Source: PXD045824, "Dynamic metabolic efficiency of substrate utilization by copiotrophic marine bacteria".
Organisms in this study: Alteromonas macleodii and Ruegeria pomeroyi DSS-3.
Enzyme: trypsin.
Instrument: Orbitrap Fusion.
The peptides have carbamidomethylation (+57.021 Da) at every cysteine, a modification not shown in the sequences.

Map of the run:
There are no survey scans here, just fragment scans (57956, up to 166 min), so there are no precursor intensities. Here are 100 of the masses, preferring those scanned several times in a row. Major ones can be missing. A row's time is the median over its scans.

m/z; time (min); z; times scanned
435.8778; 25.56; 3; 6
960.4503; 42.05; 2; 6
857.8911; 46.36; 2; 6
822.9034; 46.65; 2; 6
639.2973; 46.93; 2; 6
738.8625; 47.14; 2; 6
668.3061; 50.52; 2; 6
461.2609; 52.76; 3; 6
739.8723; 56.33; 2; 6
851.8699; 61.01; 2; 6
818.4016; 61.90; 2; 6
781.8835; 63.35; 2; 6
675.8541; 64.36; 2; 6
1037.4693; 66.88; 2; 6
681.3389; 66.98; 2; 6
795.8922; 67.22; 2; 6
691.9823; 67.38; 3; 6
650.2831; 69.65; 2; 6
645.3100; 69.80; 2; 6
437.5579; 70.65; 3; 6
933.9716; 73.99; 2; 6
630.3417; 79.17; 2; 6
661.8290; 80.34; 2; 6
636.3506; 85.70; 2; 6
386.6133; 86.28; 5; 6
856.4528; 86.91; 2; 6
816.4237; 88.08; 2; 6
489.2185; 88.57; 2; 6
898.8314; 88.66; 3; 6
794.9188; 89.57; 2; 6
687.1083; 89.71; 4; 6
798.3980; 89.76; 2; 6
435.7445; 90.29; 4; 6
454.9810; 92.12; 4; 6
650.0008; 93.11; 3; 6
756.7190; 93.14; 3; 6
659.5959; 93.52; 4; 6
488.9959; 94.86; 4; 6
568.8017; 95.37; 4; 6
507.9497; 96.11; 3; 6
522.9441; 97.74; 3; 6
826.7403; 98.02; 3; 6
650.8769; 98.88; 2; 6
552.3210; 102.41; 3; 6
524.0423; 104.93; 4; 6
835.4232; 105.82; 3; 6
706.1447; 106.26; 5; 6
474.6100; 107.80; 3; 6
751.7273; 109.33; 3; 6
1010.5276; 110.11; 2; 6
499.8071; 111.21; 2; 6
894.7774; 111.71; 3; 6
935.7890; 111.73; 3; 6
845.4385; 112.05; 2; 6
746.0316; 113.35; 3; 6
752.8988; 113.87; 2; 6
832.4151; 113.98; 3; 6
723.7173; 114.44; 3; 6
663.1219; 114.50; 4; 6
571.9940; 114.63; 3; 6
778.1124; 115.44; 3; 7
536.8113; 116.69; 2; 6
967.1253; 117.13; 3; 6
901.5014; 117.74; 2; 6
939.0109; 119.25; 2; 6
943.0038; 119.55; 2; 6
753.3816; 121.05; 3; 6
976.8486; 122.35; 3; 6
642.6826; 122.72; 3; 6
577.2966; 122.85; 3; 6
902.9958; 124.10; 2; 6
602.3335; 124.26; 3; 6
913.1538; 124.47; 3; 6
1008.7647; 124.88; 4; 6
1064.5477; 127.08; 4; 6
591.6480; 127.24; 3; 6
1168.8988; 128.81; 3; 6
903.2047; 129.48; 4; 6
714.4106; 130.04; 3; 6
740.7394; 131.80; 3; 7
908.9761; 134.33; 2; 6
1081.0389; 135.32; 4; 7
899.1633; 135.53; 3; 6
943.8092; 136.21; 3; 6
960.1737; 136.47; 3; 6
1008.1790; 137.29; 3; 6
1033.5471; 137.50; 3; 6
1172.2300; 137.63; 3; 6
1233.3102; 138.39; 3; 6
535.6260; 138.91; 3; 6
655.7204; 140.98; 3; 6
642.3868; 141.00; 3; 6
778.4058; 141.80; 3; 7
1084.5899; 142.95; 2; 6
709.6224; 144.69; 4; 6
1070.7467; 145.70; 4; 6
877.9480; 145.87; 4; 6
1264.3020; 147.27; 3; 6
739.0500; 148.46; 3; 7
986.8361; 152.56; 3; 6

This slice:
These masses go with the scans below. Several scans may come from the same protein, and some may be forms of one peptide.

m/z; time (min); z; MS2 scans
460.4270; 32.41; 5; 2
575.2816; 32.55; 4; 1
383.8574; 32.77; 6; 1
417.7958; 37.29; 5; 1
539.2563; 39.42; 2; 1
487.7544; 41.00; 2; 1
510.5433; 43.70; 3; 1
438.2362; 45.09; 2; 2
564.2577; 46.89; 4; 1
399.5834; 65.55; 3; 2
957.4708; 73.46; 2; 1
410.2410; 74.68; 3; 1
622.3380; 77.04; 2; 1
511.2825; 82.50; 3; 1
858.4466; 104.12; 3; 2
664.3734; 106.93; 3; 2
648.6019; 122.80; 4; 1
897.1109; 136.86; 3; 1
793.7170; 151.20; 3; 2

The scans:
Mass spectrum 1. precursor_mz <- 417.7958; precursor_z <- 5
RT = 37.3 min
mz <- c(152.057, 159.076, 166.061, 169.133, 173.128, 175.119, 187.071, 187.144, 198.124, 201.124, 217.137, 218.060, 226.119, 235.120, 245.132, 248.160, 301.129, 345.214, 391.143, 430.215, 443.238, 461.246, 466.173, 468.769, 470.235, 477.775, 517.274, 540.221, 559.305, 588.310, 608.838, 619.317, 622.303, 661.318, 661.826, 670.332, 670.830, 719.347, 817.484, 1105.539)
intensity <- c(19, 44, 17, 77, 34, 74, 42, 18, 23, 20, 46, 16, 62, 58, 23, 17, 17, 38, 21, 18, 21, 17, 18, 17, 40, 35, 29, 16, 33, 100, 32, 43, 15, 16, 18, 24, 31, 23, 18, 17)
Ion assignments: {"y2": 248.160, "y3": 345.214, "b3-H2O": 391.143, "b4": 466.173, "y8-H2O++": 468.769, "y8++": 477.775, "y9++": 559.305, "y10++": 608.838, "y7": 817.484}
Suggested sequence: FTCGGCGEVYHDKTKPTK (fairly confident)
Source protein: Adenylate kinase (adk-1, Q5LW36)

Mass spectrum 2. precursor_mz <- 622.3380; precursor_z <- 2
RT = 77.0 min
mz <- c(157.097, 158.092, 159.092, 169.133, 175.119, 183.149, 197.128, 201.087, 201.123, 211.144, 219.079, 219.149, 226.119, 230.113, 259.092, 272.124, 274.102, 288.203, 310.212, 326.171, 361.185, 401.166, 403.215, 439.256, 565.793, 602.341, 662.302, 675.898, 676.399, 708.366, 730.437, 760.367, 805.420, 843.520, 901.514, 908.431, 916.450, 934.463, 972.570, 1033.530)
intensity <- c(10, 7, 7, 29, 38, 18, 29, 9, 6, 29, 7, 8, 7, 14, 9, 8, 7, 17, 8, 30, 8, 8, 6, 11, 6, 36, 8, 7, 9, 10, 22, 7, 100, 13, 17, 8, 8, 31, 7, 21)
Ion assignments: {"y1-NH3": 158.092, "internal-PV-CO": 169.133, "y1": 175.119, "a2": 183.149, "internal-PV": 197.128, "b2": 211.144, "internal-PGA": 226.119, "y2": 288.203, "b3": 310.212, "internal-PVE": 326.171, "y7++": 403.215, "b4": 439.256, "y10++": 565.793, "y6": 708.366, "y7": 805.420, "y8-H2O": 916.450, "y8": 934.463, "y9": 1033.530}
Suggested sequence: LPVEPGAYEIR (confident)
Source protein: von Willebrand factor type A domain protein (SPO2221, Q5LRA8)

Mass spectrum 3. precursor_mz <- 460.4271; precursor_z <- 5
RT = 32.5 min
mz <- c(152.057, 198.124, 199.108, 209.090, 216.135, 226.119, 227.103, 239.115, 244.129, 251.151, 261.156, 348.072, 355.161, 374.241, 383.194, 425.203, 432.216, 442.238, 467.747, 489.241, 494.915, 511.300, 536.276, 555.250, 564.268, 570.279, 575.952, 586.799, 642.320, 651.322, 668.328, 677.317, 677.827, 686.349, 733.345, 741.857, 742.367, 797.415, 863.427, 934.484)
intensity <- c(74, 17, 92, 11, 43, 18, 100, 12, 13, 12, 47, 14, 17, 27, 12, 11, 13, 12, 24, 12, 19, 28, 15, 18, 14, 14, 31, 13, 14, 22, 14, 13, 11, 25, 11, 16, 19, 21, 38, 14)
Ion assignments: {"y2-NH3": 244.129, "y2": 261.156, "internal-PEQ": 355.161, "y3": 374.241, "y8++": 467.747, "y4": 511.300, "y9++": 536.276, "y15+++": 575.952, "y10++": 586.799, "y11-NH3++": 642.320, "y17+++": 651.322, "y12++": 686.349, "y13-NH3++": 741.857, "y15++": 863.427, "y8": 934.484}
Suggested sequence: MSKPEPEQAQTHHNTAHLNK (confident)
Source protein: ATPase, putative (SPO3089, Q5LNW4)

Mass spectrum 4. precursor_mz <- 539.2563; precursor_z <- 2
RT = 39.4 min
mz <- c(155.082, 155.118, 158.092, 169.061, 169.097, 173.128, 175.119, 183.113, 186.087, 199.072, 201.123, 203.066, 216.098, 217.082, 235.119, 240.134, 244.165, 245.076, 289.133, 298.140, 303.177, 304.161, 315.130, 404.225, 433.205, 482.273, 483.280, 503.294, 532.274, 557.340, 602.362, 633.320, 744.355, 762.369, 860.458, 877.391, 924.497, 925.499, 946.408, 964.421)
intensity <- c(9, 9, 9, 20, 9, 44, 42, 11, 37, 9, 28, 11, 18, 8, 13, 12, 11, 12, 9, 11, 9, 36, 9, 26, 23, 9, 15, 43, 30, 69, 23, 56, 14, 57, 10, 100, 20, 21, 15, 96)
Ion assignments: {"y1-NH3": 158.092, "a2": 173.128, "y1": 175.119, "b2-H2O": 183.113, "b2": 201.123, "internal-SD": 203.066, "internal-DE-CO": 217.082, "internal-DE": 245.076, "b3-H2O": 298.140, "y2": 304.161, "y3": 433.205, "y4": 532.274, "y5": 633.320, "y6-H2O": 744.355, "y6": 762.369, "y7": 877.391, "y8-H2O": 946.408, "y8": 964.421}
Suggested sequence: LSDETVEER (confident)
Source protein: von Willebrand factor type A domain protein (SPO2221, Q5LRA8)

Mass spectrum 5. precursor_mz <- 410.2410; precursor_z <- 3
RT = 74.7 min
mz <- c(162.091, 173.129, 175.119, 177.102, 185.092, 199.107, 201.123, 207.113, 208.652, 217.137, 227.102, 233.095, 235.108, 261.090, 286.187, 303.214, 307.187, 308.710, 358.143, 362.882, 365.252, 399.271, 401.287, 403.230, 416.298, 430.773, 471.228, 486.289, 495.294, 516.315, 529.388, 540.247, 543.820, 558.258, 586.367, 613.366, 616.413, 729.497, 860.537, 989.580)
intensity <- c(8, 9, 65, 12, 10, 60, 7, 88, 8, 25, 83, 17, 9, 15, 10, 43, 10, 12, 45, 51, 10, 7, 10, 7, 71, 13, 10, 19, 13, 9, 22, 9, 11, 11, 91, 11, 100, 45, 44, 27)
Ion assignments: {"internal-IS-CO": 173.129, "y1": 175.119, "internal-PE-CO": 199.107, "internal-IS": 201.123, "y3++": 208.652, "internal-PE": 227.102, "internal-EM-CO": 233.095, "internal-EM": 261.090, "y2-NH3": 286.187, "y2": 303.214, "y5++": 308.710, "internal-PEM": 358.143, "y9+++": 362.882, "y6++": 365.252, "y3-NH3": 399.271, "y3": 416.298, "y7++": 430.773, "internal-PEMI": 471.228, "y8-H2O++": 486.289, "y8++": 495.294, "y9++": 543.820, "internal-PEMIS": 558.258, "y5": 616.413, "y6": 729.497, "y7": 860.537, "y8": 989.580}
Suggested sequence: AAPEMISIIKR (confident)
Source protein: glutaryl-CoA dehydrogenase (ETF) (gcdH, Q5LS15)

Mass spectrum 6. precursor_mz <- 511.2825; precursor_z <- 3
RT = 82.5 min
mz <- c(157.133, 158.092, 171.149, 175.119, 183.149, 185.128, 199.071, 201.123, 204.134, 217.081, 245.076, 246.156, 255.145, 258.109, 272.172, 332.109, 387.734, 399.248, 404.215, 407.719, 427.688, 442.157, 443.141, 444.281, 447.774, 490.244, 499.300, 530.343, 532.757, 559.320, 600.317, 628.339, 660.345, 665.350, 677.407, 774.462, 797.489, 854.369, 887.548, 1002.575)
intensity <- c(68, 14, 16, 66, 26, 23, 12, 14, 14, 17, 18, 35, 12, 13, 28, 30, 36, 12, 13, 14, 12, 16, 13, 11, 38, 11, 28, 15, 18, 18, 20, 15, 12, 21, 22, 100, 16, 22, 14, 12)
Ion assignments: {"a2": 157.133, "y1-NH3": 158.092, "y1": 175.119, "b2": 185.128, "internal-SE-H2O": 199.071, "internal-SE": 217.081, "internal-ED": 245.076, "internal-SED": 332.109, "y6++": 387.734, "y7++": 444.281, "y4": 530.343, "y11-NH3++": 665.350, "y5": 677.407, "y6": 774.462, "y7": 887.548, "y8": 1002.575}
Suggested sequence: ALQSEDLPFNKLR via the M+1 peak (confident)
Source protein: ATPase, putative (SPO3089, Q5LNW4)

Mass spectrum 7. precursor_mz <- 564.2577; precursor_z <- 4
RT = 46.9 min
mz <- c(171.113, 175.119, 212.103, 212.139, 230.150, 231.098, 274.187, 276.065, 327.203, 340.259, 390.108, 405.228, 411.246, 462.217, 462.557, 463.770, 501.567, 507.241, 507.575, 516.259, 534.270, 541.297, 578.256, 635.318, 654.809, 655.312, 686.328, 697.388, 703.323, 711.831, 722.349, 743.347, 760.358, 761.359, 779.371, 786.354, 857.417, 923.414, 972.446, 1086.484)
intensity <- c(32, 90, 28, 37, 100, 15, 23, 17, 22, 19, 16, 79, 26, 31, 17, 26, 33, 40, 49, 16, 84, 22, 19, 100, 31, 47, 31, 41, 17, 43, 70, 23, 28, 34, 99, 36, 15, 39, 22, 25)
Ion assignments: {"y1": 175.119, "b2-H2O": 212.139, "b2": 230.150, "internal-TE": 231.098, "y2": 274.187, "internal-CD": 276.065, "b3": 327.203, "internal-CDN": 390.108, "y3": 405.228, "b9++": 463.770, "y4-H2O": 516.259, "y4": 534.270, "internal-PTKVD": 541.297, "y5": 635.318, "y6": 722.349, "y7-H2O": 761.359, "y7": 779.371}
Suggested sequence: TKPTKVDGVCDNCGSTEMVR (fairly confident)
Source protein: Adenylate kinase (adk-1, Q5LW36)
Likely co-fragmented peptide: VAPNTANVHMEDVHR/3 at m/z 563.94, with b2 171.113, y3 411.246, y5 655.312, y6 786.354, y7 923.414

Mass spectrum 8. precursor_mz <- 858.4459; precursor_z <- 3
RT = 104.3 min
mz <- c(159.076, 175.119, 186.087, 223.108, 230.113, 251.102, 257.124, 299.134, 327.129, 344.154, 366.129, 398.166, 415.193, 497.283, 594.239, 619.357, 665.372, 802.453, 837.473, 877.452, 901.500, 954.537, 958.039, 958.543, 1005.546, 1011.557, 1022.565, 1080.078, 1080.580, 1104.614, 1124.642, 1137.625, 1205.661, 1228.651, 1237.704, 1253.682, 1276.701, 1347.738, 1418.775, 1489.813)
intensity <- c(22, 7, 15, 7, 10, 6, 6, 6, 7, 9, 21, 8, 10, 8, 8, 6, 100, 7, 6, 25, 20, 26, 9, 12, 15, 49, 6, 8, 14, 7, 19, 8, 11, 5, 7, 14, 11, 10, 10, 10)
Ion assignments: {"b2": 159.076, "y1": 175.119, "internal-AN": 186.087, "b3": 230.113, "internal-AAN": 257.124, "b4-NH3": 327.129, "b4": 344.154, "b5-NH3": 398.166, "b5": 415.193, "y5": 497.283, "y7": 665.372, "y18++": 837.473, "y9": 877.452, "y20++": 901.500, "y21++": 958.039, "y21++ M+1": 958.543, "y10": 1005.546, "y22++": 1022.565, "y23++": 1080.078, "y23++ M+1": 1080.580, "y11": 1104.614, "y12": 1205.661, "y13": 1276.701, "y14": 1347.738, "y15": 1418.775, "y16": 1489.813}
Suggested sequence: SAANADELGAALAAAATVKPDPAPGPAR (confident)
Source protein: von Willebrand factor type A domain protein (SPO2221, Q5LRA8)
Likely co-fragmented peptide: SYDVEIGPGLIAEAGAR/2 at m/z 859.44, with b2 251.102, b3 366.129, b5 594.239, y10 954.537, y11 1011.557, y12 1124.642, y13 1253.682

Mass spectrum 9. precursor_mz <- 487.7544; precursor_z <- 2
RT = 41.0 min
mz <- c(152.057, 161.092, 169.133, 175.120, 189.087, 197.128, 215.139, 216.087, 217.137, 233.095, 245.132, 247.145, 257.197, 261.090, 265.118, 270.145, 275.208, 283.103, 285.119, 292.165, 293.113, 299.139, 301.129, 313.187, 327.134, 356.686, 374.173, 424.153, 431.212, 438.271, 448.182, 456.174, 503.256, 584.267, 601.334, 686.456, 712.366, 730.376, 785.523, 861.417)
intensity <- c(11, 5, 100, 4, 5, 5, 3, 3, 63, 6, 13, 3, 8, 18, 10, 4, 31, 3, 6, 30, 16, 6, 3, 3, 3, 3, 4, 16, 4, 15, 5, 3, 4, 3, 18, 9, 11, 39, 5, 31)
Ion assignments: {"a2": 217.137, "internal-ME-CO": 233.095, "b2": 245.132, "y2-H2O": 257.197, "internal-ME": 261.090, "internal-EY-CO": 265.118, "y2": 275.208, "internal-YK": 292.165, "internal-EY": 293.113, "internal-YY-CO": 299.139, "internal-YY": 327.134, "y5-H2O++": 356.686, "b3": 374.173, "internal-MEY": 424.153, "y6++": 431.212, "y3": 438.271, "internal-EYY": 456.174, "internal-EYYK": 584.267, "y4": 601.334, "y5-H2O": 712.366, "y5": 730.376, "y6": 861.417}
Suggested sequence: LMEYYKK (confident)
Source protein: Adenylate kinase (adk-1, Q5LW36)

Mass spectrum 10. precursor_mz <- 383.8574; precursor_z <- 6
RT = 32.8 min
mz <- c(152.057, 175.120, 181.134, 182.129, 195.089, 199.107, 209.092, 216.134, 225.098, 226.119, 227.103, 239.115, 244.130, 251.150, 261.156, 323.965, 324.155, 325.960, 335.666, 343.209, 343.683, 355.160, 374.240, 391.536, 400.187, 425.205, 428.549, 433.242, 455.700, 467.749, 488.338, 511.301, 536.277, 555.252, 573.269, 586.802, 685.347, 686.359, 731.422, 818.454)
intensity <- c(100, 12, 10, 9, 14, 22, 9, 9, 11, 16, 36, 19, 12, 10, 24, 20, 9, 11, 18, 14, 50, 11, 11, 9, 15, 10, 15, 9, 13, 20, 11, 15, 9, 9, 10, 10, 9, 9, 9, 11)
The same neutral mass as scan 3, in a different charge state and at about the same time. Recurring here: scan 3's y2, y3, y4, y8++, y9++ and y10++.
Ion assignments: {"y2-NH3": 244.130, "y2": 261.156, "internal-PEP": 324.155, "b6++": 335.666, "internal-PEQ": 355.160, "y3": 374.240, "y10+++": 391.536, "b7++": 400.187, "b8-NH3++": 455.700, "y8++": 467.749, "y4": 511.301, "y9++": 536.277, "b5": 573.269, "y10++": 586.802}
Suggested sequence: MSKPEPEQAQTHHNTAHLNK (confident)
Source protein: ATPase, putative (SPO3089, Q5LNW4)

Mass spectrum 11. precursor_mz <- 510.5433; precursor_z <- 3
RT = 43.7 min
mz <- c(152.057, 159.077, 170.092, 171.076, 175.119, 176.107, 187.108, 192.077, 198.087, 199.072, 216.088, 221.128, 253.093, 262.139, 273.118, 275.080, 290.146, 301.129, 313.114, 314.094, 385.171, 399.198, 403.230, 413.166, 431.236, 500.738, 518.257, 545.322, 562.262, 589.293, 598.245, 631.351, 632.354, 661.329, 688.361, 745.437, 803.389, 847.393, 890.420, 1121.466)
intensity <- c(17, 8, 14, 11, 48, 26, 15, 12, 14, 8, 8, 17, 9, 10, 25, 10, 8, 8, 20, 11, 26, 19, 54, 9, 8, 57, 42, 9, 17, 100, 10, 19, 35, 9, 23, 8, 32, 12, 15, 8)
Ion assignments: {"a2": 221.128, "y2": 262.139, "y4-NH3++": 273.118, "y3": 399.198, "y4": 562.262, "y5": 661.329, "y7": 847.393, "y10": 1121.466}
Suggested sequence: FTCGGCGEVYHDK (fairly confident)
Source protein: Adenylate kinase (adk-1, Q5LW36)
Likely co-fragmented peptide: QSDVADLDR/2 at m/z 509.74, with y1 175.119, y2 290.146, y3 403.230, y4 518.257, y5 589.293, y6 688.361, y7 803.389, y8 890.420

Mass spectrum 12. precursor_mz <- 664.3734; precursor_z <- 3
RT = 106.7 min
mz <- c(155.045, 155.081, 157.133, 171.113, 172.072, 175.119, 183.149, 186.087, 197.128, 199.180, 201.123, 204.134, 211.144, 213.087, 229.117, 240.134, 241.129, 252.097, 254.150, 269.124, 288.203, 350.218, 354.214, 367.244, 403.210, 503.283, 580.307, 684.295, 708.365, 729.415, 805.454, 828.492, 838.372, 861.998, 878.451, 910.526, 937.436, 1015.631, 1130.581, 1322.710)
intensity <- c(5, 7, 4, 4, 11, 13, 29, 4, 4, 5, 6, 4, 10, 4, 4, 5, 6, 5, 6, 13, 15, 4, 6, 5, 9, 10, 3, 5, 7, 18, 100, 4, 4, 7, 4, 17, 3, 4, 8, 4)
Compared with scan 2, this peptide measures about 747.44 Da heavier. The peaks in common include scan 2's y1, y2, y6 and y7++.
Ion assignments: {"b2-NH3": 155.045, "internal-PG": 155.081, "b2": 172.072, "y1": 175.119, "internal-PL-CO": 183.149, "internal-PV": 197.128, "internal-VE-CO": 201.123, "internal-PL": 211.144, "internal-VE": 229.117, "a3": 241.129, "b3-NH3": 252.097, "b3": 269.124, "y2": 288.203, "internal-PLR": 367.244, "y7++": 403.210, "y4": 580.307, "y6": 708.365, "y14++": 805.454, "y15++": 861.998, "y16++": 910.526, "y10": 1130.581}
Suggested sequence: GNPLPLRLPVEPGAYEIR (confident)
Source protein: von Willebrand factor type A domain protein (SPO2221, Q5LRA8)

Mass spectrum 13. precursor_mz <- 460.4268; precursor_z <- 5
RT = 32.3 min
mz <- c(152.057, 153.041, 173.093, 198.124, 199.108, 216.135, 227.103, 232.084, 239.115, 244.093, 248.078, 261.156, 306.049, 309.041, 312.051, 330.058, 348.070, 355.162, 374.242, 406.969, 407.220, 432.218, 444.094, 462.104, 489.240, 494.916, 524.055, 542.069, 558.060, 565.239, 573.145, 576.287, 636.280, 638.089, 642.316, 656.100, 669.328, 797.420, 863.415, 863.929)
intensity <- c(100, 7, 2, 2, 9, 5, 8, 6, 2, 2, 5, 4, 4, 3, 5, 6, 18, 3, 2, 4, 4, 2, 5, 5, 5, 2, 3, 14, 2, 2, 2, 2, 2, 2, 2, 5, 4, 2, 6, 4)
Same precursor as scan 3 and at about the same time. Recurring here: scan 3's y2, y3 and y15++.
Ion assignments: {"y2": 261.156, "y3": 374.242, "y11-NH3++": 642.316, "y7": 797.420, "y15++": 863.415}
Suggested sequence: MSKPEPEQAQTHHNTAHLNK (tentative)
Source protein: ATPase, putative (SPO3089, Q5LNW4), if the peptide is right

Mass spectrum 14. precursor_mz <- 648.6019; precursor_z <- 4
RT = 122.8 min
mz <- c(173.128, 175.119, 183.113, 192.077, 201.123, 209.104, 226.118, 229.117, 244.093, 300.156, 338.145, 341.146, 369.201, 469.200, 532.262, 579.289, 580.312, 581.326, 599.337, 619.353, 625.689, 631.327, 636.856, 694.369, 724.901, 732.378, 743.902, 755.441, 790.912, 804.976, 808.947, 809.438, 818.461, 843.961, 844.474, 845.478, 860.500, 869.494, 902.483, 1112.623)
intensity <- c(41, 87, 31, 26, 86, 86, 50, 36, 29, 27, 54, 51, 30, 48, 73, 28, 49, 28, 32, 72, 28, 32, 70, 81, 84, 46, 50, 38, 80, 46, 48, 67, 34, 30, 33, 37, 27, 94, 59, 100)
Ion assignments: {"y1": 175.119, "a2": 201.123, "b2": 229.117, "internal-LAD": 300.156, "internal-PQD": 341.146, "y3": 369.201, "internal-PQDQ": 469.200, "y4": 532.262, "b6-H2O": 581.326, "b6": 599.337, "y5": 631.327, "y6": 732.378, "y14++": 790.912, "y8": 902.483, "y10": 1112.623}
Suggested sequence: EVVTGLLADLPQDQPLGLTVYGHR (fairly confident)
Source protein: von Willebrand factor type A domain protein (SPO2221, Q5LRA8)

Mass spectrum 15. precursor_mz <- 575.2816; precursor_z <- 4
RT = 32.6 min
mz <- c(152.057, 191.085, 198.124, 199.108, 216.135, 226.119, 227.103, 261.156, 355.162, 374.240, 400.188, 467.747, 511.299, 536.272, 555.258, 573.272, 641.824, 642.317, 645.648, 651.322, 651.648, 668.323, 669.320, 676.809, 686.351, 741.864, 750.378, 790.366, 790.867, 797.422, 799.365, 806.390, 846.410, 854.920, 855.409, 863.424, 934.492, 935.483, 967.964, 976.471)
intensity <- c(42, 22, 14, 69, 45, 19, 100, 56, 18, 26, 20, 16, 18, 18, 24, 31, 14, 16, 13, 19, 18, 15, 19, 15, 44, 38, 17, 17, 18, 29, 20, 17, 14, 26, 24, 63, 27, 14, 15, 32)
The same neutral mass as scan 3, in a different charge state and at about the same time. The peaks in common include that scan's y3, y4, y8, y8++, y9++, y12++, y15++ and y17+++.
Ion assignments: {"a2": 191.085, "internal-SK-H2O": 198.124, "internal-PE-CO": 199.108, "internal-SK": 216.135, "internal-PE": 227.103, "y2": 261.156, "internal-PEQ": 355.162, "y3": 374.240, "b7++": 400.188, "y8++": 467.747, "y4": 511.299, "y9++": 536.272, "b5-H2O": 555.258, "b5": 573.272, "y11-H2O++": 641.824, "y11-NH3++": 642.317, "y17+++": 651.322, "y12++": 686.351, "y13-NH3++": 741.864, "y13++": 750.378, "y7": 797.422, "b7": 799.365, "y14-NH3++": 806.390, "y15-NH3++": 854.920, "y15++": 863.424, "y8": 934.492, "y17-NH3++": 967.964, "y17++": 976.471}
Suggested sequence: MSKPEPEQAQTHHNTAHLNK (confident)
Source protein: ATPase, putative (SPO3089, Q5LNW4)

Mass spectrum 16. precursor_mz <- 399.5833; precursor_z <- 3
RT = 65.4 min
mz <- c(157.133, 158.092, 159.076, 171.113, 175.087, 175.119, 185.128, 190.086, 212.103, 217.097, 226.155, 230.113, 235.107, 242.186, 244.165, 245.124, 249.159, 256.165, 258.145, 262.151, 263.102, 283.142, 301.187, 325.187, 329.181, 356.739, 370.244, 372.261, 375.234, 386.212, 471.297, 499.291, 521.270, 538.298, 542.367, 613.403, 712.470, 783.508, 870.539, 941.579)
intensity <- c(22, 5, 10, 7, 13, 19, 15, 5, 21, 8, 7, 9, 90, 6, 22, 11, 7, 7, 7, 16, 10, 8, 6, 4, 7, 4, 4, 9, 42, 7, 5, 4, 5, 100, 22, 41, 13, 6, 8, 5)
Ion assignments: {"internal-ASA-H2O": 212.103, "y2-H2O": 226.155, "internal-ASA": 230.113, "y2": 244.165, "b3": 256.165, "internal-SAV": 258.145, "internal-ASAV": 329.181, "y7++": 356.739, "internal-AGLK": 370.244, "y3": 372.261, "y10++": 471.297, "y5": 542.367, "y6": 613.403, "y7": 712.470, "y8": 783.508, "y9": 870.539, "y10": 941.579}
Suggested sequence: AAIASAVAGLKPK (confident)
Source protein: von Willebrand factor type A domain protein (SPO2221, Q5LRA8)

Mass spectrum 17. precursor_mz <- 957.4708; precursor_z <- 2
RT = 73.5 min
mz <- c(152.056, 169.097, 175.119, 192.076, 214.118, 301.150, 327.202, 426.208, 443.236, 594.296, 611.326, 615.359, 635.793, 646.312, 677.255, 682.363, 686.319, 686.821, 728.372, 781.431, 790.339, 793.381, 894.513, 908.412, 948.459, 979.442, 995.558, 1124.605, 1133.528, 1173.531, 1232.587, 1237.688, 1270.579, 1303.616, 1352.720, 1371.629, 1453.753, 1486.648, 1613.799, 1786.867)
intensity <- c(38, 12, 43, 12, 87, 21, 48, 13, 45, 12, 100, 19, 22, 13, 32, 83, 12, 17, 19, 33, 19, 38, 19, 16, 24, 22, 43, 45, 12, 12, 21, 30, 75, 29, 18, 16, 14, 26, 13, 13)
Ion assignments: {"b2-NH3": 169.097, "y1": 175.119, "b3": 301.150, "y4-NH3": 426.208, "y4": 443.236, "y6-NH3": 594.296, "y6": 611.326, "b6": 677.255, "y7": 682.363, "y8": 781.431, "b7": 790.339, "y9": 894.513, "parent-H2O++": 948.459, "y10": 995.558, "y11": 1124.605, "b11": 1232.587, "y12": 1237.688, "b12": 1303.616, "y13": 1352.720, "y14": 1453.753, "y15": 1613.799}
Suggested sequence: KGDCTDIETLVAPAPGNR (confident)
Source protein: von Willebrand factor type A domain protein (SPO2221, Q5LRA8)

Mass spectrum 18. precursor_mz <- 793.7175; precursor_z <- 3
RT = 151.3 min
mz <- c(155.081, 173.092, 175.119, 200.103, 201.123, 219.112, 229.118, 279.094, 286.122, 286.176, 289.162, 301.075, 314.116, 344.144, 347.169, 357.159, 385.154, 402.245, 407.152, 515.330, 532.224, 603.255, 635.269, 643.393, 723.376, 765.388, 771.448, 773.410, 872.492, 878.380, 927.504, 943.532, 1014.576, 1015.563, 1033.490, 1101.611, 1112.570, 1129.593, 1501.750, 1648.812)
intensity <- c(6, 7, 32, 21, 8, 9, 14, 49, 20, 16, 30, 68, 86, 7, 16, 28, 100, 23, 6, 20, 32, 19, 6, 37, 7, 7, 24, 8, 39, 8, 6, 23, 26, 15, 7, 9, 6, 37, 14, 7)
Ion assignments: -
Suggested sequence: no peptide assigned

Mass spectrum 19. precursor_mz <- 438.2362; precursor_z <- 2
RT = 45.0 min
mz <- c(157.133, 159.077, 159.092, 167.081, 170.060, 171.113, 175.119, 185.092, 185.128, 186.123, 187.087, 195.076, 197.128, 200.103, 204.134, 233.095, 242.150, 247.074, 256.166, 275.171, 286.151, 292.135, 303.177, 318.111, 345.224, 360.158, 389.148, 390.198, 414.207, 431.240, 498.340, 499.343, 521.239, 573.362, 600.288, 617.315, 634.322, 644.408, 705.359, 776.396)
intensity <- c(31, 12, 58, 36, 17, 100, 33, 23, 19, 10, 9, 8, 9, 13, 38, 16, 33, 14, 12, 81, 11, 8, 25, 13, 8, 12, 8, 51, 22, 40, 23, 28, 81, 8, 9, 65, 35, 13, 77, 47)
Ion assignments: {"internal-AI-CO": 157.133, "b2": 171.113, "internal-AI": 185.128, "y2-H2O": 186.123, "y4-NH3++": 187.087, "y2": 204.134, "b3": 242.150, "internal-MD": 247.074, "internal-AAI": 256.166, "y3": 275.171, "internal-MDA": 318.111, "internal-IMD": 360.158, "y4": 390.198, "y5": 521.239, "y6": 634.322, "y7": 705.359, "y8": 776.396}
Suggested sequence: VAAIMDAGK (confident)
Source protein: Adenylate kinase (adk-1, Q5LW36)

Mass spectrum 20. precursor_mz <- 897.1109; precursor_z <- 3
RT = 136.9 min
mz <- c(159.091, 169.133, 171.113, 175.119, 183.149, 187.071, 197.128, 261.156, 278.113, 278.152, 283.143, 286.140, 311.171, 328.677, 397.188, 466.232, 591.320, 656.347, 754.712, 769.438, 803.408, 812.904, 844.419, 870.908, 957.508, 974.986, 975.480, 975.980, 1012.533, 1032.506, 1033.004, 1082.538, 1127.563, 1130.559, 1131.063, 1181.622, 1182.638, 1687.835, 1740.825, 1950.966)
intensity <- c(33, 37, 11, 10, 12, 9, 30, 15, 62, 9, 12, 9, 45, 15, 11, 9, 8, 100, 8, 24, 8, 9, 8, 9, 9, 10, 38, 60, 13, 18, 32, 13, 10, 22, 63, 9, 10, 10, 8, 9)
Ion assignments: {"y1": 175.119, "b2": 261.156, "b7": 844.419, "y10-NH3": 1082.538, "y16": 1687.835, "y17-H2O": 1740.825}
Suggested sequence: LFVSFYSSARSAGGCDPDLSRLAGR (tentative); or VSAWMEATRIAGFTEAEANKFFGR (doubtful)
More than one peptide fits the precursor and some of the fragments.
Source protein: Helix-turn-helix transcriptional regulator (KBY27_21245, A0A9Q3WPS0), if the peptide is right

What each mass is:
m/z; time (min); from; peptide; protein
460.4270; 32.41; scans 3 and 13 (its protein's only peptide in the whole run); MSKPEPEQAQTHHNTAHLNK; ATPase, putative (Q5LNW4) (rests on one peptide)
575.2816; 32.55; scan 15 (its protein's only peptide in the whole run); MSKPEPEQAQTHHNTAHLNK; ATPase, putative (Q5LNW4) (rests on one peptide)
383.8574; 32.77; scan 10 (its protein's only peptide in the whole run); MSKPEPEQAQTHHNTAHLNK; ATPase, putative (Q5LNW4) (rests on one peptide)
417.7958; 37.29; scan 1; FTCGGCGEVYHDKTKPTK; adk-1
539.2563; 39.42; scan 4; LSDETVEER; von Willebrand factor type A domain protein (Q5LRA8)
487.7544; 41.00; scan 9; LMEYYKK; adk-1
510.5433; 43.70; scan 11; FTCGGCGEVYHDK; adk-1
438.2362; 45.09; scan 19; VAAIMDAGK; adk-1
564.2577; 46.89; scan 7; TKPTKVDGVCDNCGSTEMVR; adk-1
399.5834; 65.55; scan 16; AAIASAVAGLKPK; von Willebrand factor type A domain protein (Q5LRA8)
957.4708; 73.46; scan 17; KGDCTDIETLVAPAPGNR; von Willebrand factor type A domain protein (Q5LRA8)
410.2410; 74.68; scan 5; AAPEMISIIKR; gcdH
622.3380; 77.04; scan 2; LPVEPGAYEIR; von Willebrand factor type A domain protein (Q5LRA8)
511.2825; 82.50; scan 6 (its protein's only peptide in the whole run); ALQSEDLPFNKLR via the M+1 peak; ATPase, putative (Q5LNW4) (rests on one peptide)
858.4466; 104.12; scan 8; SAANADELGAALAAAATVKPDPAPGPAR; von Willebrand factor type A domain protein (Q5LRA8)
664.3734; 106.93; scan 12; GNPLPLRLPVEPGAYEIR; von Willebrand factor type A domain protein (Q5LRA8)
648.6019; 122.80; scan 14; EVVTGLLADLPQDQPLGLTVYGHR; von Willebrand factor type A domain protein (Q5LRA8)
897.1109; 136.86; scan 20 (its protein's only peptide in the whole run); LFVSFYSSARSAGGCDPDLSRLAGR (uncertain); Helix-turn-helix transcriptional regulator (A0A9Q3WPS0), if the peptide is right (rests on one peptide)
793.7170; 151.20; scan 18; unlabelled; -

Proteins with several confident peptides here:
- Scans 1, 7, 9, 11 and 19: 5 peptides of Adenylate kinase (adk-1, Q5LW36). These scans cover residues 49-57, 127-159 and 172-178 of its 213 residues.
- Scans 2, 4, 8, 12, 14, 16 and 17: 7 peptides of von Willebrand factor type A domain protein (SPO2221, Q5LRA8). These scans cover residues 50-73, 75-105, 189-216, 271-279 and 351-368 of its 565 residues.
- Scans 3, 6, 10 and 15: 2 peptides of ATPase, putative (SPO3089, Q5LNW4). These scans cover residues 132-151 and 319-331 of its 412 residues. Scan 13 may belong here too.